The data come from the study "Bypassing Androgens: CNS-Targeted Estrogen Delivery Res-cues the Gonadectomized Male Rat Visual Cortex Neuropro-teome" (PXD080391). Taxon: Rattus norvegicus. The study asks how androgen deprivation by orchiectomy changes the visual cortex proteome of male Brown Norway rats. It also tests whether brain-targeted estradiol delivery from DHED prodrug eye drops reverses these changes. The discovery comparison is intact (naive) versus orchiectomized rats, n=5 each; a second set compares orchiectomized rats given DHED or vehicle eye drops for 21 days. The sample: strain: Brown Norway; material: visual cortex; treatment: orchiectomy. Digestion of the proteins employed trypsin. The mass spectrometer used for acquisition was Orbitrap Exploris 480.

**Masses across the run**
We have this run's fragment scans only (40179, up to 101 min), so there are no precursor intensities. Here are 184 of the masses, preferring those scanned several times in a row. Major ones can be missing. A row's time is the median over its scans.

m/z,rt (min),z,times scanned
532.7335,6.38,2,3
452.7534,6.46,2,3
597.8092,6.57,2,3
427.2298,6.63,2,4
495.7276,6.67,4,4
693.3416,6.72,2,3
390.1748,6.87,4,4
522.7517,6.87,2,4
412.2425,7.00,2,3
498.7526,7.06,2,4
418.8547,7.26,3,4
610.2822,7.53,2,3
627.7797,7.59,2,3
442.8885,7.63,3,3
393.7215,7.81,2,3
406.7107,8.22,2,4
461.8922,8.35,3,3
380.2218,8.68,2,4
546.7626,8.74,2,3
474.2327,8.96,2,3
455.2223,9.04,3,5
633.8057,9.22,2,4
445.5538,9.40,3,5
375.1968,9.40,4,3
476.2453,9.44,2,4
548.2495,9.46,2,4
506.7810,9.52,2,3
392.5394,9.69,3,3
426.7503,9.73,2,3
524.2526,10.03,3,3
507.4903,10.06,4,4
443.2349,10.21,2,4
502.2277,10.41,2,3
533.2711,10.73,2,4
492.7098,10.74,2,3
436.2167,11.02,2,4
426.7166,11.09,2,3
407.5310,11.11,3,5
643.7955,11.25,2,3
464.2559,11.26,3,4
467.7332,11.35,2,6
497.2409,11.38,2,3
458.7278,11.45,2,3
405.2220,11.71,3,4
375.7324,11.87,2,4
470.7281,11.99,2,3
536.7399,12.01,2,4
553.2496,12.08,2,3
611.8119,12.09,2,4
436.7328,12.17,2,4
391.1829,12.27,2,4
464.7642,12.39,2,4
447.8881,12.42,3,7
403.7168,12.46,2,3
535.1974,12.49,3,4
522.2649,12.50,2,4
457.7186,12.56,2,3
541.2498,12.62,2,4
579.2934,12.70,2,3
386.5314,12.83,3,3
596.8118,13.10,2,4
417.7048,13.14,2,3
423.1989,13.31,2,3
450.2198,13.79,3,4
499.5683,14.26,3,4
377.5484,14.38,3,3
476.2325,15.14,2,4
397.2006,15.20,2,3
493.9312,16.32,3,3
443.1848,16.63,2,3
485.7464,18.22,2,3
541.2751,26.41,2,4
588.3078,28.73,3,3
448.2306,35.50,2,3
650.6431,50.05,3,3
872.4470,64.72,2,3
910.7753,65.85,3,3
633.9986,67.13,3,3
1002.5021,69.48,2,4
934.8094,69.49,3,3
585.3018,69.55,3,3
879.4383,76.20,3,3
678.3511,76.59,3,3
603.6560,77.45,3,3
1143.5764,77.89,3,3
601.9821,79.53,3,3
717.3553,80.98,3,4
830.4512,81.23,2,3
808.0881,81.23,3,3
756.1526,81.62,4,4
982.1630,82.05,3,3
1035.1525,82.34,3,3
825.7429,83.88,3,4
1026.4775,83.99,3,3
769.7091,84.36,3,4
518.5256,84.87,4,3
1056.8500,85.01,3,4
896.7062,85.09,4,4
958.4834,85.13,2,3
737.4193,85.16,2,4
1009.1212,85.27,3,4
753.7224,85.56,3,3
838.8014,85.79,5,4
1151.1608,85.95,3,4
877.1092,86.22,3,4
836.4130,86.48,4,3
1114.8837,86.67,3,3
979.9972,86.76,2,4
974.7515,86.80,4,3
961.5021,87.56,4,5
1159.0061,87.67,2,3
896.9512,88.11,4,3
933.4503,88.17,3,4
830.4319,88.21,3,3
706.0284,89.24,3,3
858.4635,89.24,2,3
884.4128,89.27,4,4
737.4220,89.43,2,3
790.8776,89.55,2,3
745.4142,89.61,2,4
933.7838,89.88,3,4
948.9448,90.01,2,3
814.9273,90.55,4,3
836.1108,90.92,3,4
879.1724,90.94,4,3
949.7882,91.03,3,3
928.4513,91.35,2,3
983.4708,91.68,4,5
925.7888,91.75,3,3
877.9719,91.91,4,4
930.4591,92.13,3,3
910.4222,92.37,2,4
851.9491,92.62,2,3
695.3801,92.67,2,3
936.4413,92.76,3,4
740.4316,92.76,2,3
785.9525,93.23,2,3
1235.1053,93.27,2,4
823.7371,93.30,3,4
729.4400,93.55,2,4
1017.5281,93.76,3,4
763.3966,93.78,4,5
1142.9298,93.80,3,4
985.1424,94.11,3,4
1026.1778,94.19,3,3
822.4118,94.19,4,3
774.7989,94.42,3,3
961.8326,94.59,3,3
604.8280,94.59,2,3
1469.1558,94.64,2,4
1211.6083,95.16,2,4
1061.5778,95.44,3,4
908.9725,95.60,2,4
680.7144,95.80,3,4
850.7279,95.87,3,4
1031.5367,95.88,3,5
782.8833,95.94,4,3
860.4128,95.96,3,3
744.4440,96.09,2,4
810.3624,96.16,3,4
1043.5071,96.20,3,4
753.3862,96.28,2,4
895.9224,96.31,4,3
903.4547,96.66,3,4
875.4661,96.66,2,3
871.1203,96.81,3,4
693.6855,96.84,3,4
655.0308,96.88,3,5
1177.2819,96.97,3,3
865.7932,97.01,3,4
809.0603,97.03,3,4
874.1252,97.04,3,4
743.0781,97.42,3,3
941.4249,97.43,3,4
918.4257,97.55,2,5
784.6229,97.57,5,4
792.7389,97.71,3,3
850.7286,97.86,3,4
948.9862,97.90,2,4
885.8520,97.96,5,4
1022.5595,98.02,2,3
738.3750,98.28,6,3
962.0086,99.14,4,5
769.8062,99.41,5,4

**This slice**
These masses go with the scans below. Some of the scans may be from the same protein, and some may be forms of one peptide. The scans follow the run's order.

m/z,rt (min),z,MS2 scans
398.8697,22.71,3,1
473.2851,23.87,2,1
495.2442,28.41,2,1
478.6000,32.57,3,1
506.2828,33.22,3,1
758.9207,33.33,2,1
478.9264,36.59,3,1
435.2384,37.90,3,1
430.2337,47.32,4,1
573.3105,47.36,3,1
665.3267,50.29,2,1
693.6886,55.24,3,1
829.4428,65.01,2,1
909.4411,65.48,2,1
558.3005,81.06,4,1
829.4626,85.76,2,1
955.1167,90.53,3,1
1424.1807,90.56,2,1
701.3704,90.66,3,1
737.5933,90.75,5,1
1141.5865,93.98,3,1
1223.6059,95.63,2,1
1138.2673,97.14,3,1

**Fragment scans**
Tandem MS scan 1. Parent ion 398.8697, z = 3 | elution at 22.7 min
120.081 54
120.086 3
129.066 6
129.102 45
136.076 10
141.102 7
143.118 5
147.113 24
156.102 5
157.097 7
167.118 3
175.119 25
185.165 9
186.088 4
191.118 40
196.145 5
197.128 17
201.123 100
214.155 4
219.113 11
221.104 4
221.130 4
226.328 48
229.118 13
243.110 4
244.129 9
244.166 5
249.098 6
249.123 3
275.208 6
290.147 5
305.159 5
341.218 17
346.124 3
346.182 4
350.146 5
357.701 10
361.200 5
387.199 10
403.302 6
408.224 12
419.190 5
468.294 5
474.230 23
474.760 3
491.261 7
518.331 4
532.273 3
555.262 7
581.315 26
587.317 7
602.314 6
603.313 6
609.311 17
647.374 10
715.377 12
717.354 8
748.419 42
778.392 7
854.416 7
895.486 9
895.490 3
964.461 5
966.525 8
ID: no peptide assigned
Some peaks fit a peptide that may have been co-isolated: DLAFTEDKKK (3+), giving y1 147.11, b2 229.12, y2 275.21, y3 403.30, y4 518.33, y5 647.37, y6 748.42, y7 895.49, y8 966.53

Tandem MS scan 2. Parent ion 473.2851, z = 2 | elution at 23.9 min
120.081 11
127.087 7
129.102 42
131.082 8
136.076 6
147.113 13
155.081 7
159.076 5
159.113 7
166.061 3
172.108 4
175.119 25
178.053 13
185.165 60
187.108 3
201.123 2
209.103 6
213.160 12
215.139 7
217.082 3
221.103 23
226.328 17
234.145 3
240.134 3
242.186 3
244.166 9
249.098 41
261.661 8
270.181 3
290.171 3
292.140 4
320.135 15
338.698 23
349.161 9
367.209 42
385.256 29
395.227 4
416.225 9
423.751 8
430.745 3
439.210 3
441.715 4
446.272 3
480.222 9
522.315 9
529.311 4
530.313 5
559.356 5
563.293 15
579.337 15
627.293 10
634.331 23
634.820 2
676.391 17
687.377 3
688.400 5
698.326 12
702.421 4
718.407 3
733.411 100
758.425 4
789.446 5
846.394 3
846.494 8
ID: VIGPGHPIR (prob. 99%)
Protein: Myelin-oligodendrocyte glycoprotein (Mog, Q63345)
Marked peaks:
* 733.41 = y7
* 185.17 = a2
* 367.21 = y7 2+
* 385.26 = y3
* 175.12 = y1
* 338.70 = y6 2+
* 676.39 = y6
* 579.34 = y5
* 213.16 = b2
* 349.16 = internal GPGH
* 522.32 = y4
* 261.66 = y4 2+
* 423.75 = y8 2+
* 846.49 = y8
* 127.09 = internal GP-CO
* 155.08 = internal GP
* 292.14 = internal PGH
* 290.17 = y5 2+
* 242.19 = a3
* 270.18 = b3

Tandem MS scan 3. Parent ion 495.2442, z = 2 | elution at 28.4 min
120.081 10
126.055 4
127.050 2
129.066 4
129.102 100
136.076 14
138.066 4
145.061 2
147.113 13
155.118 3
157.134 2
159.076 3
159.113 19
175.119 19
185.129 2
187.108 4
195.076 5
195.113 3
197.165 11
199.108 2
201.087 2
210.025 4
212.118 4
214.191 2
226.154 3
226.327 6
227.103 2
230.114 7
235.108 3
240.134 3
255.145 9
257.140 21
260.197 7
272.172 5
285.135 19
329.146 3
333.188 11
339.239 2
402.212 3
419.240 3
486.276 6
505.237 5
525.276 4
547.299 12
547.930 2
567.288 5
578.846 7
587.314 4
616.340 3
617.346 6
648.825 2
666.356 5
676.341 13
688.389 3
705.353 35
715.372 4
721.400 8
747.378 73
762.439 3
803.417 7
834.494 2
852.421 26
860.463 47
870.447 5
ID: HFSIGDASR (prob. 99%)
Protein: Ubiquitin-like protein 4A (Ubl4a, B2GV38)
Marked peaks:
* 705.35 = y7
* 852.42 = y8
* 257.14 = a2
* 285.14 = b2
* 175.12 = y1
* 333.19 = y3
* 120.08 = imm(F)
* 505.24 = y5
Probably mixed in: KLAEQFPR (2+), giving y2 272.17, y3 419.24, y4 547.30, y5 676.34, y6 747.38, y7 860.46

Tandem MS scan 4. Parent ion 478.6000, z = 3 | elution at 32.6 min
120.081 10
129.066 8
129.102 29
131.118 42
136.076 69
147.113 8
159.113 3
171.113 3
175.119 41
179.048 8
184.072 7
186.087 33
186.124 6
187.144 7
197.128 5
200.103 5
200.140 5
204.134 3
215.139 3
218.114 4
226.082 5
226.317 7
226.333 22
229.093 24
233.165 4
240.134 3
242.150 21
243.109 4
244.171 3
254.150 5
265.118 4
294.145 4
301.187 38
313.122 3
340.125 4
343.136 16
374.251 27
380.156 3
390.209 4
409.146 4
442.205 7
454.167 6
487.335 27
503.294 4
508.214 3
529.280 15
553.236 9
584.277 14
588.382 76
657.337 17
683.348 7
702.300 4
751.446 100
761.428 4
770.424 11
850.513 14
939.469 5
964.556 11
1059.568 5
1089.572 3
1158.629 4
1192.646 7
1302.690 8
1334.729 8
ID: LQNNNVYTIAKR (prob. 99%)
Protein: AP-2 complex subunit beta (Ap2b1, P62944)
Marked peaks:
* 751.45 = y6
* 588.38 = y5
* 136.08 = imm(Y)
* 175.12 = y1
* 374.25 = y3
* 487.34 = y4
* 229.09 = internal NN
* 242.15 = b2
* 343.14 = internal NNN
* 850.51 = y7
* 584.28 = b5
* 964.56 = y8
* 1302.69 = y11-H2O
* 683.35 = b6
* 1192.65 = y10
* 442.21 = internal NNNV
* 187.14 = internal TI-CO
* 197.13 = internal TI-H2O
* 200.14 = internal AK
* 265.12 = internal YT
* 243.11 = internal QN
* 215.14 = internal TI
* 244.17 = y4 2+

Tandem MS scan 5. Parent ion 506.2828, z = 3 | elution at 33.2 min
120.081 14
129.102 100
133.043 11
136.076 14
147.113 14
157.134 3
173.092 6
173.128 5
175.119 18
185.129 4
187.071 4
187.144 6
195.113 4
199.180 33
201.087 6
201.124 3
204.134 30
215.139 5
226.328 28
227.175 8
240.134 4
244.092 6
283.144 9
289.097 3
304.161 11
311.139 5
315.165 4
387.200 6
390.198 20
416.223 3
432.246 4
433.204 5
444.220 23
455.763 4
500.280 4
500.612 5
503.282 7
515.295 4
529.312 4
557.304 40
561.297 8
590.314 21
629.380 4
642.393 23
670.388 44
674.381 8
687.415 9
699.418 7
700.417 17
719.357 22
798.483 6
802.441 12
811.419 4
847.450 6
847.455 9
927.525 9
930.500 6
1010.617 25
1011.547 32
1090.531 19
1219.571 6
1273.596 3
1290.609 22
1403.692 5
ID: GRTELLKESIGEGK (prob. 99%)
Protein: Myelin-oligodendrocyte glycoprotein (Mog, Q63345)
Marked peaks:
* 129.10 = y1-H2O
* 670.39 = b6
* 557.30 = b5
* 204.13 = y2
* 642.39 = a6
* 444.22 = b4
* 719.36 = y7
* 590.31 = y6
* 390.20 = y4
* 147.11 = y1
* 927.53 = b8
* 503.28 = y5
* 847.45 = y8
* 798.48 = b7
* 387.20 = internal RTE
* 244.09 = internal GEG
* 500.61 = precursor-NH3 3+
* 500.28 = precursor-H2O 3+
* 315.17 = y3-H2O
* 529.31 = a5
* 416.22 = a4

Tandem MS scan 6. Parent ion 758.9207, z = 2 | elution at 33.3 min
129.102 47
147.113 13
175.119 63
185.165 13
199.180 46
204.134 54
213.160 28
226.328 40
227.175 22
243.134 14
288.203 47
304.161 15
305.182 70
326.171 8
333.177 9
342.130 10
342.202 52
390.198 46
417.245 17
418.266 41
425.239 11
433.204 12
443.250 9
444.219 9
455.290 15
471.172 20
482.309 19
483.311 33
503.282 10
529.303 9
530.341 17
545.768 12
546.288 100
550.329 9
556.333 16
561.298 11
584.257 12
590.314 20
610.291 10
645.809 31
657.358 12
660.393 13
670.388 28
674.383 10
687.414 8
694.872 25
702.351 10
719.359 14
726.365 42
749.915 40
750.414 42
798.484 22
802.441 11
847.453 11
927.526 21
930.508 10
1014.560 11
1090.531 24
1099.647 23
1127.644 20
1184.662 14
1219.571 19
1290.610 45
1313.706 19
The same neutral mass as scan 5, at another charge and at about the same time. The peaks in common include scan 5's b8, y1, y2, y4, y5, y6, y7 and y8.
ID: GRTELLKESIGEGK (prob. 99%)
Protein: Myelin-oligodendrocyte glycoprotein (Mog, Q63345)
Marked peaks:
* 204.13 = y2
* 129.10 = y1-H2O
* 390.20 = y4
* 750.41 = precursor-NH3 2+
* 749.92 = precursor-H2O 2+
* 670.39 = b6
* 1099.65 = a10
* 798.48 = b7
* 927.53 = b8
* 590.31 = y6
* 1127.64 = b10
* 1313.71 = b12
* 1184.66 = b11
* 719.36 = y7
* 147.11 = y1
* 657.36 = b12 2+
* 1014.56 = b9
* 847.45 = y8
* 503.28 = y5
* 333.18 = y3
* 444.22 = b4

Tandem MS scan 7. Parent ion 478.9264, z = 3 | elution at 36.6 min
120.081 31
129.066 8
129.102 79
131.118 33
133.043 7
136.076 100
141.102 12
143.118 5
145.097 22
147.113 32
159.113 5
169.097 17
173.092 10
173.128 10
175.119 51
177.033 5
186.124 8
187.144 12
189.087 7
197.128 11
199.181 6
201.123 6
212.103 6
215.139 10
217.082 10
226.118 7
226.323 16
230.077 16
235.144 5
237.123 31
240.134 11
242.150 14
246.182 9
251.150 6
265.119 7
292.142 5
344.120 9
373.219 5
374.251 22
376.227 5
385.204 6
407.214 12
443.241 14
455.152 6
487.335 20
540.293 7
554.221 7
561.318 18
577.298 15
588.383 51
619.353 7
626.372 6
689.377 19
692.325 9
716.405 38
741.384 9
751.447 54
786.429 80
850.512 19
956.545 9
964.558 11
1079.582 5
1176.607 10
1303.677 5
Relative to scan 4, the neutral mass is about 0.98 Da heavier. Shared peaks include scan 4's b2, y1, y3, y4, y5, y6, y7 and y8.
ID: LQNN[Deamidated]NVYTIAKR (prob. 85%); else LQNNN[Deamidated]VYTIAKR (prob. 10%)
These differ only in where the modification sits.
Protein: AP-2 complex subunit beta (Ap2b1, P62944)
Marked peaks (top candidate):
* 136.08 = imm(Y)
* 751.45 = y6
* 588.38 = y5
* 175.12 = y1
* 374.25 = y3
* 487.34 = y4
* 850.51 = y7
* 242.15 = b2
* 964.56 = y8
* 1176.61 = y10-NH3
* 344.12 = internal NN[Deamidated]N
* 540.29 = y9 2+
* 376.23 = y6 2+
* 1303.68 = y11-H2O
* 1079.58 = y9

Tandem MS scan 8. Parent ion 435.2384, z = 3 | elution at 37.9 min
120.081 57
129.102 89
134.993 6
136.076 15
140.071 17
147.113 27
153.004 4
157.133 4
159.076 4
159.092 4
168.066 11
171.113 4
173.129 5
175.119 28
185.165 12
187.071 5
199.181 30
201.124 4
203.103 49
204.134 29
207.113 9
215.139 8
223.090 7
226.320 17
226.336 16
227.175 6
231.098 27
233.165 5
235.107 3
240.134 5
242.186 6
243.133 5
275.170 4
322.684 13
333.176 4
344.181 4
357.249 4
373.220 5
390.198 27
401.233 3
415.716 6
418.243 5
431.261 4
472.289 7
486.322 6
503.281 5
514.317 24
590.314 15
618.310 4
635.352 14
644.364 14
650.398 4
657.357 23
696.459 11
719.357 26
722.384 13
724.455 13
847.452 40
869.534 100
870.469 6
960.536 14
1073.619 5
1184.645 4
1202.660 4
Against scan 5, this peptide measures about 213.13 Da lighter. The peaks in common include scan 5's y1, y2, y4, y5, y6, y7 and y8.
ID: TELLKESIGEGK (prob. 90%)
Protein: Myelin-oligodendrocyte glycoprotein (Mog, Q63345)
Marked peaks:
* 129.10 = y1-H2O
* 203.10 = a2
* 847.45 = y8
* 204.13 = y2
* 390.20 = y4
* 231.10 = b2
* 147.11 = y1
* 719.36 = y7
* 590.31 = y6
* 960.54 = y9
* 415.72 = y8-NH3 2+
* 503.28 = y5
* 1073.62 = y10
* 344.18 = b3
* 1184.65 = y11-H2O
* 1202.66 = y11
* 333.18 = y3

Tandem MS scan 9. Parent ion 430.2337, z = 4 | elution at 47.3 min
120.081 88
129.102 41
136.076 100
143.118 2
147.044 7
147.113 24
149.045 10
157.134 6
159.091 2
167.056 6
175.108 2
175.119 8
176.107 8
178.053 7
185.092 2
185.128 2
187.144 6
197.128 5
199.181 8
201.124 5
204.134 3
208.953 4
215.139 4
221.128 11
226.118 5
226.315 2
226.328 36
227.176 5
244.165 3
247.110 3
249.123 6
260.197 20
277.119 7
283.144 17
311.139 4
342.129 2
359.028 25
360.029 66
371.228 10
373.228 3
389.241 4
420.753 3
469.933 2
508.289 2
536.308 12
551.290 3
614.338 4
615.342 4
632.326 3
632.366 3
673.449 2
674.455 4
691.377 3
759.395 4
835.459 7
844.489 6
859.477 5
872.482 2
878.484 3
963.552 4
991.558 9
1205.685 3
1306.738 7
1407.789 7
ID: YFTTNKKGEIFELK (prob. 99%)
Protein: AP-2 complex subunit beta (Ap2b1, P62944)
Marked peaks:
* 136.08 = imm(Y)
* 120.08 = imm(F)
* 129.10 = y1-H2O
* 147.11 = y1
* 260.20 = y2
* 283.14 = a2
* 536.31 = y4
* 221.13 = internal FT-CO
* 371.23 = y3-H2O
* 835.46 = y7
* 1407.79 = y12
* 1306.74 = y11
* 277.12 = internal FE
* 249.12 = internal FT
* 311.14 = b2
* 389.24 = y3
* 963.55 = y8
* 632.37 = y5-NH3
* 1205.69 = y10
* 469.93 = y12 3+

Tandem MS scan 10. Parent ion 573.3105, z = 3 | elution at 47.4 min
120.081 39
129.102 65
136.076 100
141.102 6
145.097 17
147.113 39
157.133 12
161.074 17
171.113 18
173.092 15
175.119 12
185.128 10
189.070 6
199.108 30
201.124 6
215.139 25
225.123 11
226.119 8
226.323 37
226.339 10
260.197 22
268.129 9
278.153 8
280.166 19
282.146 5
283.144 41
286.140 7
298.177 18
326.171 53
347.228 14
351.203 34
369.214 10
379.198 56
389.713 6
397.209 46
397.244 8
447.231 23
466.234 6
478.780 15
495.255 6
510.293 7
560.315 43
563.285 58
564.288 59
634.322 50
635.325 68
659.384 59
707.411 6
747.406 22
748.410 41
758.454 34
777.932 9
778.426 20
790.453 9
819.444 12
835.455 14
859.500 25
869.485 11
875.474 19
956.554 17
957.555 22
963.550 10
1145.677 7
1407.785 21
Same neutral mass as scan 9, at another charge and at about the same time. The peaks in common include that scan's y1, y2, y7, y8 and y12.
ID: YFTTNKKGEIFELK (prob. 99%)
Protein: AP-2 complex subunit beta (Ap2b1, P62944)
Marked peaks:
* 136.08 = imm(Y)
* 129.10 = y1-H2O
* 283.14 = a2
* 120.08 = imm(F)
* 147.11 = y1
* 260.20 = y2
* 1407.79 = y12
* 835.46 = y7
* 963.55 = y8
* 777.93 = y13 2+

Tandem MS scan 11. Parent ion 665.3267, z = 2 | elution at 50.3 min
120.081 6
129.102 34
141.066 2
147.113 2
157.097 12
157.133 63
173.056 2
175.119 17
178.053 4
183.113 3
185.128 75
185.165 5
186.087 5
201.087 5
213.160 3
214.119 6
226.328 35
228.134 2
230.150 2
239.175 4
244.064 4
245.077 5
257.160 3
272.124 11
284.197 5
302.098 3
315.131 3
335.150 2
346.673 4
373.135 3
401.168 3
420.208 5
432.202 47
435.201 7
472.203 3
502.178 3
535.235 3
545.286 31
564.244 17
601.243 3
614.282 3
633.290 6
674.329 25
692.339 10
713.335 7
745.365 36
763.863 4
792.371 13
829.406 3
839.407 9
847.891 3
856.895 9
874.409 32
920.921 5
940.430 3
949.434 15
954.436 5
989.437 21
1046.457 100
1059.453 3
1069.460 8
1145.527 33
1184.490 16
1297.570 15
ID: ALVGDEAELPC[Carbamidomethyl]R (prob. 99%)
Protein: Myelin-oligodendrocyte glycoprotein (Mog, Q63345)
Marked peaks:
* 1046.46 = y9
* 185.13 = b2
* 157.13 = a2
* 432.20 = y3
* 745.37 = y6
* 1145.53 = y10
* 874.41 = y7
* 545.29 = y4
* 674.33 = y5
* 989.44 = y8
* 175.12 = y1
* 272.12 = internal VGD
* 201.09 = internal EA
* 185.17 = internal LV-CO
* 284.20 = b3
* 245.08 = internal DE
* 373.14 = internal GDEA
* 302.10 = internal GDE
* 213.16 = internal LV
* 401.17 = internal VGDE
* 335.15 = y2
* 173.06 = internal GD
Probably mixed in: VGGAEGTKLDDDFKEMER (3+), giving b2 157.10, b3 214.12, y3 435.20, y4 564.24, y5 692.34, y6 839.41, y7 954.44, y8 1069.46, y9 1184.49, y10 1297.57

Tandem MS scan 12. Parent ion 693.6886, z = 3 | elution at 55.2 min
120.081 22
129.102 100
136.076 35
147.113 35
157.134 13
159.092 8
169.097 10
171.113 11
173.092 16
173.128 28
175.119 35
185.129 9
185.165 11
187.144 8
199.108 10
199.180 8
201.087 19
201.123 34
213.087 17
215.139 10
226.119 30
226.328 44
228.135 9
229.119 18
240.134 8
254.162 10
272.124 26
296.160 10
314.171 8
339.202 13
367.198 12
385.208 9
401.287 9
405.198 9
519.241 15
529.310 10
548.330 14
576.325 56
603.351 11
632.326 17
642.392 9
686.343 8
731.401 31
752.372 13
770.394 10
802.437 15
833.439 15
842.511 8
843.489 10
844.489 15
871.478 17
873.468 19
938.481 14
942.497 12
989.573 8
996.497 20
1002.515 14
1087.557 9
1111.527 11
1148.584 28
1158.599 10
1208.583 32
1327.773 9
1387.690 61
ID: RPPPQPPTPDYTESDILR (prob. 99%)
Protein: SH2 domain-containing adapter protein D (Shd, A0A8I6ACG0)
Marked peaks:
* 576.33 = b5
* 136.08 = imm(Y)
* 175.12 = y1
* 1208.58 = y10
* 996.50 = y8
* 871.48 = b8
* 833.44 = y7
* 548.33 = a5
* 752.37 = y13 2+
* 603.35 = y5
* 1111.53 = y9
* 254.16 = b2
* 843.49 = a8
* 296.16 = internal PPT
* 401.29 = y3

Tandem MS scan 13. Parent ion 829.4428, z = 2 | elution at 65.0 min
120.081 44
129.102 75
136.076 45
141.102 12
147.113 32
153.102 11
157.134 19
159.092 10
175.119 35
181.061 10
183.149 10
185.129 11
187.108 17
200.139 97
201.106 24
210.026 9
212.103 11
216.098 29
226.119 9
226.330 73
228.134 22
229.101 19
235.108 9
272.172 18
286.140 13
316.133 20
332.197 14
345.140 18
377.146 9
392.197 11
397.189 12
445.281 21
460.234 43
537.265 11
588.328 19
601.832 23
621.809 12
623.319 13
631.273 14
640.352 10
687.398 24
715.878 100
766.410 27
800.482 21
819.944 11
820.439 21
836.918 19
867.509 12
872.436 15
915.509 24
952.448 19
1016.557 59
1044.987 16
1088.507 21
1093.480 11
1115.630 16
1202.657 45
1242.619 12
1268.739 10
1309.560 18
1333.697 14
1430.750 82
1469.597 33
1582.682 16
ID: NIPMSVTDIVKPGMR (prob. 99%)
Protein: DnaJ (Hsp40) homolog, subfamily B, member 4 (Dnajb4, A0A9K3Y755)
Marked peaks:
* 715.88 = y13 2+
* 200.14 = a2
* 1430.75 = y13
* 1016.56 = y9
* 1202.66 = y11
* 460.23 = y4
* 175.12 = y1
* 201.11 = internal PM-CO
* 687.40 = y6
* 915.51 = y8
* 601.83 = y11 2+
* 228.13 = b2
* 800.48 = y7
* 820.44 = precursor-H2O 2+
* 316.13 = internal PMS
* 588.33 = y5
* 229.10 = internal PM
* 187.11 = internal SV
* 1115.63 = y10
* 631.27 = internal PMSVTD
* 1333.70 = y12

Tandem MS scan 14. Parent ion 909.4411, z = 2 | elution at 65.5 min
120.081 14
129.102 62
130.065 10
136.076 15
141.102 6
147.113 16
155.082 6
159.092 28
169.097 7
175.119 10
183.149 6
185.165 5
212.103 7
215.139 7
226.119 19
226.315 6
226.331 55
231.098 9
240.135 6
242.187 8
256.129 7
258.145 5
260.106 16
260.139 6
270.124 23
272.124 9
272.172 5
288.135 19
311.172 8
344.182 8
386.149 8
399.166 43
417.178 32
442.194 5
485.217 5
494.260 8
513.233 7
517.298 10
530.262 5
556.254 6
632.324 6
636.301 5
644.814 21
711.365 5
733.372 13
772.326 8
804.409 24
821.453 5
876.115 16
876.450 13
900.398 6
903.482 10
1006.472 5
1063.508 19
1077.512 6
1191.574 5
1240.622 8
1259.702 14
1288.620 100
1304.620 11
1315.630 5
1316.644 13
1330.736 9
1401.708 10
ID: WTELPQC[Carbamidomethyl]VATDQLEK (prob. 99%)
Protein: Complement factor H (Cfh, Q91YB6)
Marked peaks:
* 1288.62 = y11
* 129.10 = y1-H2O
* 399.17 = b3-H2O
* 417.18 = b3
* 159.09 = imm(W)
* 804.41 = y7
* 270.12 = b2-H2O
* 644.81 = y11 2+
* 226.12 = internal PQ
* 1063.51 = y9
* 288.14 = b2
* 260.11 = internal C[Carbamidomethyl]V
* 147.11 = y1
* 733.37 = y6
* 517.30 = y4
* 903.48 = y8
* 1401.71 = y12
* 231.10 = internal TE
* 386.15 = internal PQC[Carbamidomethyl]
* 344.18 = internal TEL
* 260.14 = a2
* 632.32 = y5
* 556.25 = internal PQC[Carbamidomethyl]VA
* 1191.57 = y10
* 485.22 = internal PQC[Carbamidomethyl]V
* 530.26 = b4
* 636.30 = y11-NH3 2+
* 258.15 = y2-H2O
Probably mixed in: GDVMSTAC[Carbamidomethyl]GTPGYVAPEVLAQKPYSK (3+), giving b3 272.12, y4 494.26, y7 821.45, y11 1259.70, y12 1330.74

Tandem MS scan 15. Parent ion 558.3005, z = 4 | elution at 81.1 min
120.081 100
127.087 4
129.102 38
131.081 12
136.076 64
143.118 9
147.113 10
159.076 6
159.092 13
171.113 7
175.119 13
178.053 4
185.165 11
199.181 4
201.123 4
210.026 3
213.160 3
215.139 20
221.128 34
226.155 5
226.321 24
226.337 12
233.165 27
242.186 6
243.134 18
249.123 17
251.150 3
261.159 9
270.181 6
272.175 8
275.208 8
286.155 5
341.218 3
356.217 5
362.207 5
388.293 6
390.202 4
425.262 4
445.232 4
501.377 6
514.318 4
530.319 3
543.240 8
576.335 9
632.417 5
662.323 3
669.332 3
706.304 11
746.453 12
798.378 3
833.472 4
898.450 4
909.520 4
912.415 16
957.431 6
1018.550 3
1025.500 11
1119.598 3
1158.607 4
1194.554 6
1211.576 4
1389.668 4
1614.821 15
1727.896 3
ID: FLELLPKDSDYYNMLLKK (prob. 99%)
Protein: AP-2 complex subunit beta (Ap2b1, P62944)
Marked peaks:
* 120.08 = imm(F)
* 136.08 = imm(Y)
* 129.10 = y1-H2O
* 233.17 = a2
* 215.14 = internal LE-CO
* 243.13 = internal LE
* 1614.82 = y13
* 746.45 = y6
* 706.30 = internal PKDSDY
* 147.11 = y1
* 261.16 = b2
* 543.24 = internal PKDSD
* 275.21 = y2
* 501.38 = y4
* 242.19 = internal LK
* 388.29 = y3
* 226.16 = internal PK
* 362.21 = a3
* 356.22 = internal LEL
* 632.42 = y5
* 1389.67 = y11
* 909.52 = y7
* 390.20 = b3
* 1158.61 = b10
* 1727.90 = y14
Probably mixed in: TFLVWINEEDHLR (3+), giving y1 175.12, b2 249.12, y3 425.26, y5 669.33, y6 798.38, y7 912.42, y8 1025.50, y9 1211.58

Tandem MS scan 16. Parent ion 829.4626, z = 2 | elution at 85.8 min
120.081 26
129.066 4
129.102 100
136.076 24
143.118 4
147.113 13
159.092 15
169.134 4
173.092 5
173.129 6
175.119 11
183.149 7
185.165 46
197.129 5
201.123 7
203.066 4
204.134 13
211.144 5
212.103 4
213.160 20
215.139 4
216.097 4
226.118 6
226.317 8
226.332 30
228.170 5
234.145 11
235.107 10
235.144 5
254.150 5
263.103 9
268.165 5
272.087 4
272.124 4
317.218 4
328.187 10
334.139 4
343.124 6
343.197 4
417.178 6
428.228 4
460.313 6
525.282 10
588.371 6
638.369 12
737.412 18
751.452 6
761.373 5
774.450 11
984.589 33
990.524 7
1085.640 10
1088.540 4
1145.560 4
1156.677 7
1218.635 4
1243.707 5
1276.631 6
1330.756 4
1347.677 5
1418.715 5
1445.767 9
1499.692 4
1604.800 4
ID: LVDSSATPIWQLISK (prob. 99%)
Protein: Ubiquitin-like protein 4A (Ubl4a, B2GV38)
Marked peaks:
* 129.10 = y1-H2O
* 185.17 = a2
* 984.59 = y8
* 213.16 = b2
* 159.09 = imm(W)
* 147.11 = y1
* 638.37 = internal PIWQL
* 774.45 = y6
* 234.15 = y2
* 328.19 = b3
* 1085.64 = y9
* 525.28 = internal PIWQ
* 1445.77 = y13
* 1156.68 = y10
* 460.31 = y4
* 588.37 = y5
* 751.45 = internal PIWQLI
* 1243.71 = y11
* 428.23 = internal IWQ

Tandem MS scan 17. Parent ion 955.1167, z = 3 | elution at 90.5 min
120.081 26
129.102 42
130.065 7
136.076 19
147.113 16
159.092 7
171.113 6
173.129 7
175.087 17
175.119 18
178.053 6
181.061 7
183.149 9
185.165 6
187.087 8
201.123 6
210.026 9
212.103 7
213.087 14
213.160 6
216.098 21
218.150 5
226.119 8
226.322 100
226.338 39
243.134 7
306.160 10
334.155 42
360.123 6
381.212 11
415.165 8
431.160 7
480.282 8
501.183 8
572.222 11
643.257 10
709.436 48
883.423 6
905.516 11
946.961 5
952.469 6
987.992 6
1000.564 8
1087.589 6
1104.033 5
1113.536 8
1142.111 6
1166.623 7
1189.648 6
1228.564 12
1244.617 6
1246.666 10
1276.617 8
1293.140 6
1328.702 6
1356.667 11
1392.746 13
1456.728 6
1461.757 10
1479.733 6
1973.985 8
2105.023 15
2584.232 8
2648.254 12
ID: SQPDM[Oxidation]AIMAVNSFVKDC[Carbamidomethyl]EDPNPLIR (prob. 75%); else SQPDMAIM[Oxidation]AVNSFVKDC[Carbamidomethyl]EDPNPLIR (prob. 10%)
These differ only in where the modification sits.
Protein: AP-2 complex subunit beta (Ap2b1, P62944)
Marked peaks (top candidate):
* 709.44 = y6
* 120.08 = imm(F)
* 216.10 = b2
* 175.12 = y1
* 2105.02 = y18
* 1228.56 = y10
* 2648.25 = y23
* 1356.67 = y11
* 1113.54 = y9
* 1973.99 = y17
* 431.16 = internal PDM[Oxidation]A
* 360.12 = internal PDM[Oxidation]
* 883.42 = y23 3+

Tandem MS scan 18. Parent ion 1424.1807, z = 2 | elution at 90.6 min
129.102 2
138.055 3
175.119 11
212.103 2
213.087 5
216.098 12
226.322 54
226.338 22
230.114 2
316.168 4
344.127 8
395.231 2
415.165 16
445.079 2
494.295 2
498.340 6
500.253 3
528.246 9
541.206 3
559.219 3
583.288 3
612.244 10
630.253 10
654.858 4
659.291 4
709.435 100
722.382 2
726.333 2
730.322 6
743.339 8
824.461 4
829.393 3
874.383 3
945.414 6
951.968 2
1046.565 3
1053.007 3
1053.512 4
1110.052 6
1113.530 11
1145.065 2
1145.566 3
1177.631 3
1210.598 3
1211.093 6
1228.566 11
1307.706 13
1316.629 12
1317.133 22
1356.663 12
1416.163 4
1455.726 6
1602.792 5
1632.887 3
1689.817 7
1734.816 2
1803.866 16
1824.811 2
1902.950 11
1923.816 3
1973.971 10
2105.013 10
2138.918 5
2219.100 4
ID: SQPDMAIMAVNSFVKDC[Carbamidomethyl]EDPNPLIR (prob. 99%)
Protein: AP-2 complex subunit beta (Ap2b1, P62944)
Marked peaks:
* 709.44 = y6
* 1317.13 = y23 2+ isotope
* 1803.87 = y15
* 415.17 = internal PDMA
* 1356.66 = y11
* 216.10 = b2
* 1316.63 = y23 2+
* 1228.57 = y10
* 1902.95 = y16
* 1113.53 = y9
* 175.12 = y1
* 612.24 = b6-H2O
* 1973.97 = y17
* 630.25 = b6
* 2105.01 = y18
* 528.25 = internal PDMAI
* 743.34 = b7
* 344.13 = internal PDM
* 1689.82 = y14
* 498.34 = y4
* 1455.73 = y12
* 945.41 = b9
* 1211.09 = y21 2+ isotope
* 2138.92 = b19
* 213.09 = internal PD
* 1602.79 = y13
* 824.46 = y7
* 659.29 = internal PDMAIM
* 1053.51 = y18 2+ isotope
* 316.17 = internal MAI
* 1145.57 = y20 2+ isotope
* 1210.60 = y21 2+
* 1053.01 = y18 2+
* 874.38 = b8
* 541.21 = b5-H2O
* 559.22 = b5
* 212.10 = internal PN
* 951.97 = y16 2+
* 1734.82 = b16
* 1145.07 = y20 2+

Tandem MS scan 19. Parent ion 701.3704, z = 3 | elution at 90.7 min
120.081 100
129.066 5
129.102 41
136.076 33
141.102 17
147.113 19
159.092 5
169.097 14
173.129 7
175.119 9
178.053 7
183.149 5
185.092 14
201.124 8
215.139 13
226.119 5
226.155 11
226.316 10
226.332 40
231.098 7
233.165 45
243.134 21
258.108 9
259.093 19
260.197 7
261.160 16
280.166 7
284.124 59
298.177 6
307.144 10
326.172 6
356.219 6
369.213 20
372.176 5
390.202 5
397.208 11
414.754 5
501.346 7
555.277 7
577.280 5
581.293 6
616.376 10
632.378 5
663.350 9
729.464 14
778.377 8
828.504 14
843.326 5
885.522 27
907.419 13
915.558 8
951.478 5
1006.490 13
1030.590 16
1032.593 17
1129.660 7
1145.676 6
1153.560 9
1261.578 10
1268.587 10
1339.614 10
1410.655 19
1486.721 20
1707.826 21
Compared with scan 15, this peptide measures about 128.08 Da lighter. Recurring here: that scan's b2, b3 and y1. Shifted by that mass: scan 15's y11 to 1261.58 (y10 here), y13 to 1486.72 (y12 here).
ID: FLELLPKDSDYYNMLLK (prob. 90%)
Protein: AP-2 complex subunit beta (Ap2b1, P62944)
Marked peaks:
* 120.08 = imm(F)
* 233.17 = a2
* 129.10 = y1-H2O
* 136.08 = imm(Y)
* 1486.72 = y12
* 147.11 = y1
* 261.16 = b2
* 1261.58 = y10
* 616.38 = b5
* 260.20 = y2
* 356.22 = internal LEL
* 390.20 = b3

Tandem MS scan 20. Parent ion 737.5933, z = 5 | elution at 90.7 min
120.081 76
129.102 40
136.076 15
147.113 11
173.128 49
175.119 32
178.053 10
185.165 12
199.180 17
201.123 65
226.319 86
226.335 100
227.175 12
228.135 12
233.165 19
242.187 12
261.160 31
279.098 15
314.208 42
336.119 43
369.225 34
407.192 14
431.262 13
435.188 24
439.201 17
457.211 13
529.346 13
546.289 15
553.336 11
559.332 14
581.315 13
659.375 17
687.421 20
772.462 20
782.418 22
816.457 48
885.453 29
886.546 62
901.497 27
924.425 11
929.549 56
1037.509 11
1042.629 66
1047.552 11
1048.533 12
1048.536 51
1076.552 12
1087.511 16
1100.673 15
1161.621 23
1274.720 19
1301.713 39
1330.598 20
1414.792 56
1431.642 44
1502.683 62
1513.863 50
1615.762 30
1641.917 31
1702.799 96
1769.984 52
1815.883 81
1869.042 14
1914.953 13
ID: LFLKKPSETQELVQQVLSLATQDSDNPDLRDR (prob. 99%)
Protein: AP-2 complex subunit beta (Ap2b1, P62944)
Marked peaks:
* 1702.80 = y15
* 1815.88 = y16
* 120.08 = imm(F)
* 1502.68 = y13
* 1414.79 = b12
* 1769.98 = b15
* 1513.86 = b13
* 1431.64 = y12
* 314.21 = internal LSL
* 1301.71 = b11
* 175.12 = y1
* 261.16 = b2
* 1641.92 = b14
* 1615.76 = y14
* 885.45 = y7
* 1330.60 = y11
* 233.17 = a2
* 1087.51 = y9
* 559.33 = y4
* 1869.04 = b16
* 1914.95 = y17

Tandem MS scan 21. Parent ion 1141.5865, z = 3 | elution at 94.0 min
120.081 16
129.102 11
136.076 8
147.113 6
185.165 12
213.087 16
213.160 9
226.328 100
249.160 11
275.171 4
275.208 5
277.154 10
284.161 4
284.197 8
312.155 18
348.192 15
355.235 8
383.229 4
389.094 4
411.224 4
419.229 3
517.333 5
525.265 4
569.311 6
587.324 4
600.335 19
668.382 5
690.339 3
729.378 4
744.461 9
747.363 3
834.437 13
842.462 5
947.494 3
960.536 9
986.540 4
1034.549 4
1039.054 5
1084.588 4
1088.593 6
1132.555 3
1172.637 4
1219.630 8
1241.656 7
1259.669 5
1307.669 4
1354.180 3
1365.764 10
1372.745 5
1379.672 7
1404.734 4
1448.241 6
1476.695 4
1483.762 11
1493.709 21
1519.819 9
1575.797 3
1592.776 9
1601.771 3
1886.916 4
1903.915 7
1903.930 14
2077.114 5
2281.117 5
ID: VIAAMTVGKDVSSLFPDVVNC[Carbamidomethyl]MQTDNLELKK (prob. 99%)
Protein: AP-2 complex subunit beta (Ap2b1, P62944)
Marked peaks:
* 1493.71 = y12
* 312.16 = internal PDV
* 213.09 = internal PD
* 120.08 = imm(F)
* 348.19 = internal SLF
* 1903.93 = y16
* 185.17 = a2
* 129.10 = y1-H2O
* 1592.78 = y13
* 960.54 = y8
* 1519.82 = b15
* 744.46 = y6
* 213.16 = b2
* 1219.63 = y10
* 355.24 = b4
* 284.20 = b3
* 1379.67 = y11
* 1241.66 = b13-H2O
* 147.11 = y1
* 1088.59 = y9
* 569.31 = b6-H2O
* 1259.67 = b13
* 668.38 = b7-H2O
* 1372.75 = b14
* 517.33 = y4
* 275.21 = y2
* 842.46 = y7-NH3
* 411.22 = internal PDVV
* 1886.92 = y16-NH3
* 525.27 = internal PDVVN
* 1476.70 = y12-NH3
* 587.32 = b6
* 986.54 = b10
* 1172.64 = b12
* 747.36 = y12 2+
* 690.34 = y11 2+

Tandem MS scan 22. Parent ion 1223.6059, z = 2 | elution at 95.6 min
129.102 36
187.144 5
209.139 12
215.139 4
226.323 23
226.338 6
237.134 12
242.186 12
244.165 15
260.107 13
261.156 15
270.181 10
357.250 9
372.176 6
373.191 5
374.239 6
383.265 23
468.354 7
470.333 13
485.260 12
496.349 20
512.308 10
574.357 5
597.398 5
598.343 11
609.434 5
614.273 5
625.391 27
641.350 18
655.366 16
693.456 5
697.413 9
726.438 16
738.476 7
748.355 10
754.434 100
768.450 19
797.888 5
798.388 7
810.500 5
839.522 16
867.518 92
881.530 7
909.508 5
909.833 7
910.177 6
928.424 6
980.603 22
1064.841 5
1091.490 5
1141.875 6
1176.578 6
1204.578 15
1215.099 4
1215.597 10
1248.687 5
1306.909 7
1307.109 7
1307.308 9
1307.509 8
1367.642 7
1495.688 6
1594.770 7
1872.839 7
ID: C[Carbamidomethyl]RAPEVSQYIYQVYDSILKN (prob. 90%)
Protein: AP-2 complex subunit beta (Ap2b1, P62944)
Marked peaks:
* 261.16 = y2
* 1204.58 = b10
* 1215.60 = precursor-NH3 2+ isotope
* 748.36 = b12 2+
* 1594.77 = b13
* 1367.64 = b11
* 798.39 = b13 2+ isotope
* 1872.84 = b15
* 928.42 = b8
* 1495.69 = b12
* 374.24 = y3
* 1176.58 = a10
* 1091.49 = b9
* 797.89 = b13 2+
* 614.27 = b5
* 574.36 = y5
* 1215.10 = precursor-NH3 2+

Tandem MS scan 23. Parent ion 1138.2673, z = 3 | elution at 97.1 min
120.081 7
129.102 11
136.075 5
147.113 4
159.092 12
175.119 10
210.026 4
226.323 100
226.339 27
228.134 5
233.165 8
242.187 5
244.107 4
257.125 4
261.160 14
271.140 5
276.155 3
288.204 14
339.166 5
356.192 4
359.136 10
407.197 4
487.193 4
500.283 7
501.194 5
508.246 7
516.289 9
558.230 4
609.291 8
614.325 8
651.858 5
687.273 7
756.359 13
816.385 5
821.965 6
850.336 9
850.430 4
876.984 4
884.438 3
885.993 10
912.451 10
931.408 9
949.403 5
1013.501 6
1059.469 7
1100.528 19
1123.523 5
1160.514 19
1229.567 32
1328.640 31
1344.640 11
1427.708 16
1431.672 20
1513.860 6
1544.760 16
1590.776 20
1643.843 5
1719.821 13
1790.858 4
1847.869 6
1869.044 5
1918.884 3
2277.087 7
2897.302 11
Against scan 20, the neutral mass is about 271.15 Da lighter. Shared peaks include that scan's b2, b13, b16 and y1. Moved by the same mass: scan 20's y11 to 1059.47 (y9 here), y12 to 1160.51 (y10 here), y14 to 1344.64 (y12 here), y15 to 1431.67 (y13 here), y16 to 1544.76 (y14 here).
ID: LFLKKPSETQELVQQVLSLATQDSDNPDLR (prob. 90%)
Protein: AP-2 complex subunit beta (Ap2b1, P62944)
Marked peaks:
* 1431.67 = y13
* 1160.51 = y10
* 1544.76 = y14
* 288.20 = y2
* 261.16 = b2
* 1344.64 = y12
* 175.12 = y1
* 931.41 = y8
* 614.33 = y5
* 233.17 = a2
* 1059.47 = y9
* 120.08 = imm(F)
* 500.28 = y4
* 1513.86 = b13
* 816.39 = y7
* 1869.04 = b16
* 356.19 = internal VQQ
* 876.98 = b15-NH3 2+

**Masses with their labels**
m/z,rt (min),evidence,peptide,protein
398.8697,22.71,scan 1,unknown,-
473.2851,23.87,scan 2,VIGPGHPIR,Mog
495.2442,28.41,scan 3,HFSIGDASR,Ubl4a
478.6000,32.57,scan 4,LQNNNVYTIAKR,Ap2b1
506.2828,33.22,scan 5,GRTELLKESIGEGK,Mog
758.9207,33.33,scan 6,GRTELLKESIGEGK,Mog
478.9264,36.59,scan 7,LQNN[Deamidated]NVYTIAKR (site uncertain),Ap2b1
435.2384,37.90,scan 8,TELLKESIGEGK,Mog
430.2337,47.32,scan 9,YFTTNKKGEIFELK,Ap2b1
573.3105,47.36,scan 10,YFTTNKKGEIFELK,Ap2b1
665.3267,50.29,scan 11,ALVGDEAELPC[Carbamidomethyl]R,Mog
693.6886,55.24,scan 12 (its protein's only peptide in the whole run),RPPPQPPTPDYTESDILR,Shd (rests on one peptide)
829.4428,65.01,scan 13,NIPMSVTDIVKPGMR,Dnajb4
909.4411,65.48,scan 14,WTELPQC[Carbamidomethyl]VATDQLEK,Cfh
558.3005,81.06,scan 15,FLELLPKDSDYYNMLLKK,Ap2b1
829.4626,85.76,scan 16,LVDSSATPIWQLISK,Ubl4a
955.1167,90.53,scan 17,SQPDM[Oxidation]AIMAVNSFVKDC[Carbamidomethyl]EDPNPLIR (site uncertain),Ap2b1
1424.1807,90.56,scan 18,SQPDMAIMAVNSFVKDC[Carbamidomethyl]EDPNPLIR,Ap2b1
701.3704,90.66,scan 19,FLELLPKDSDYYNMLLK,Ap2b1
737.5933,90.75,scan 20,LFLKKPSETQELVQQVLSLATQDSDNPDLRDR,Ap2b1
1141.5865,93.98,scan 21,VIAAMTVGKDVSSLFPDVVNC[Carbamidomethyl]MQTDNLELKK,Ap2b1
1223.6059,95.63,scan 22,C[Carbamidomethyl]RAPEVSQYIYQVYDSILKN,Ap2b1
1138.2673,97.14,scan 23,LFLKKPSETQELVQQVLSLATQDSDNPDLR,Ap2b1

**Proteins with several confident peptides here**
- Scans 2, 5, 6, 8 and 11: 4 peptides of Myelin-oligodendrocyte glycoprotein (Mog, Q63345). These scans cover residues 32-52 and 94-107 of its 245 residues.
- Scans 3 and 16: 2 peptides of Ubiquitin-like protein 4A (Ubl4a, B2GV38). These scans cover residues 87-101 and 106-114 of its 157 residues.
- Scans 4, 7, 9, 10, 15, 17, 18, 19, 20, 21, 22 and 23: 9 peptides of AP-2 complex subunit beta (Ap2b1, P62944). These scans cover residues 6-19, 37-67, 79-103, 266-283, 491-522, 868-879 and 918-937 of its 937 residues.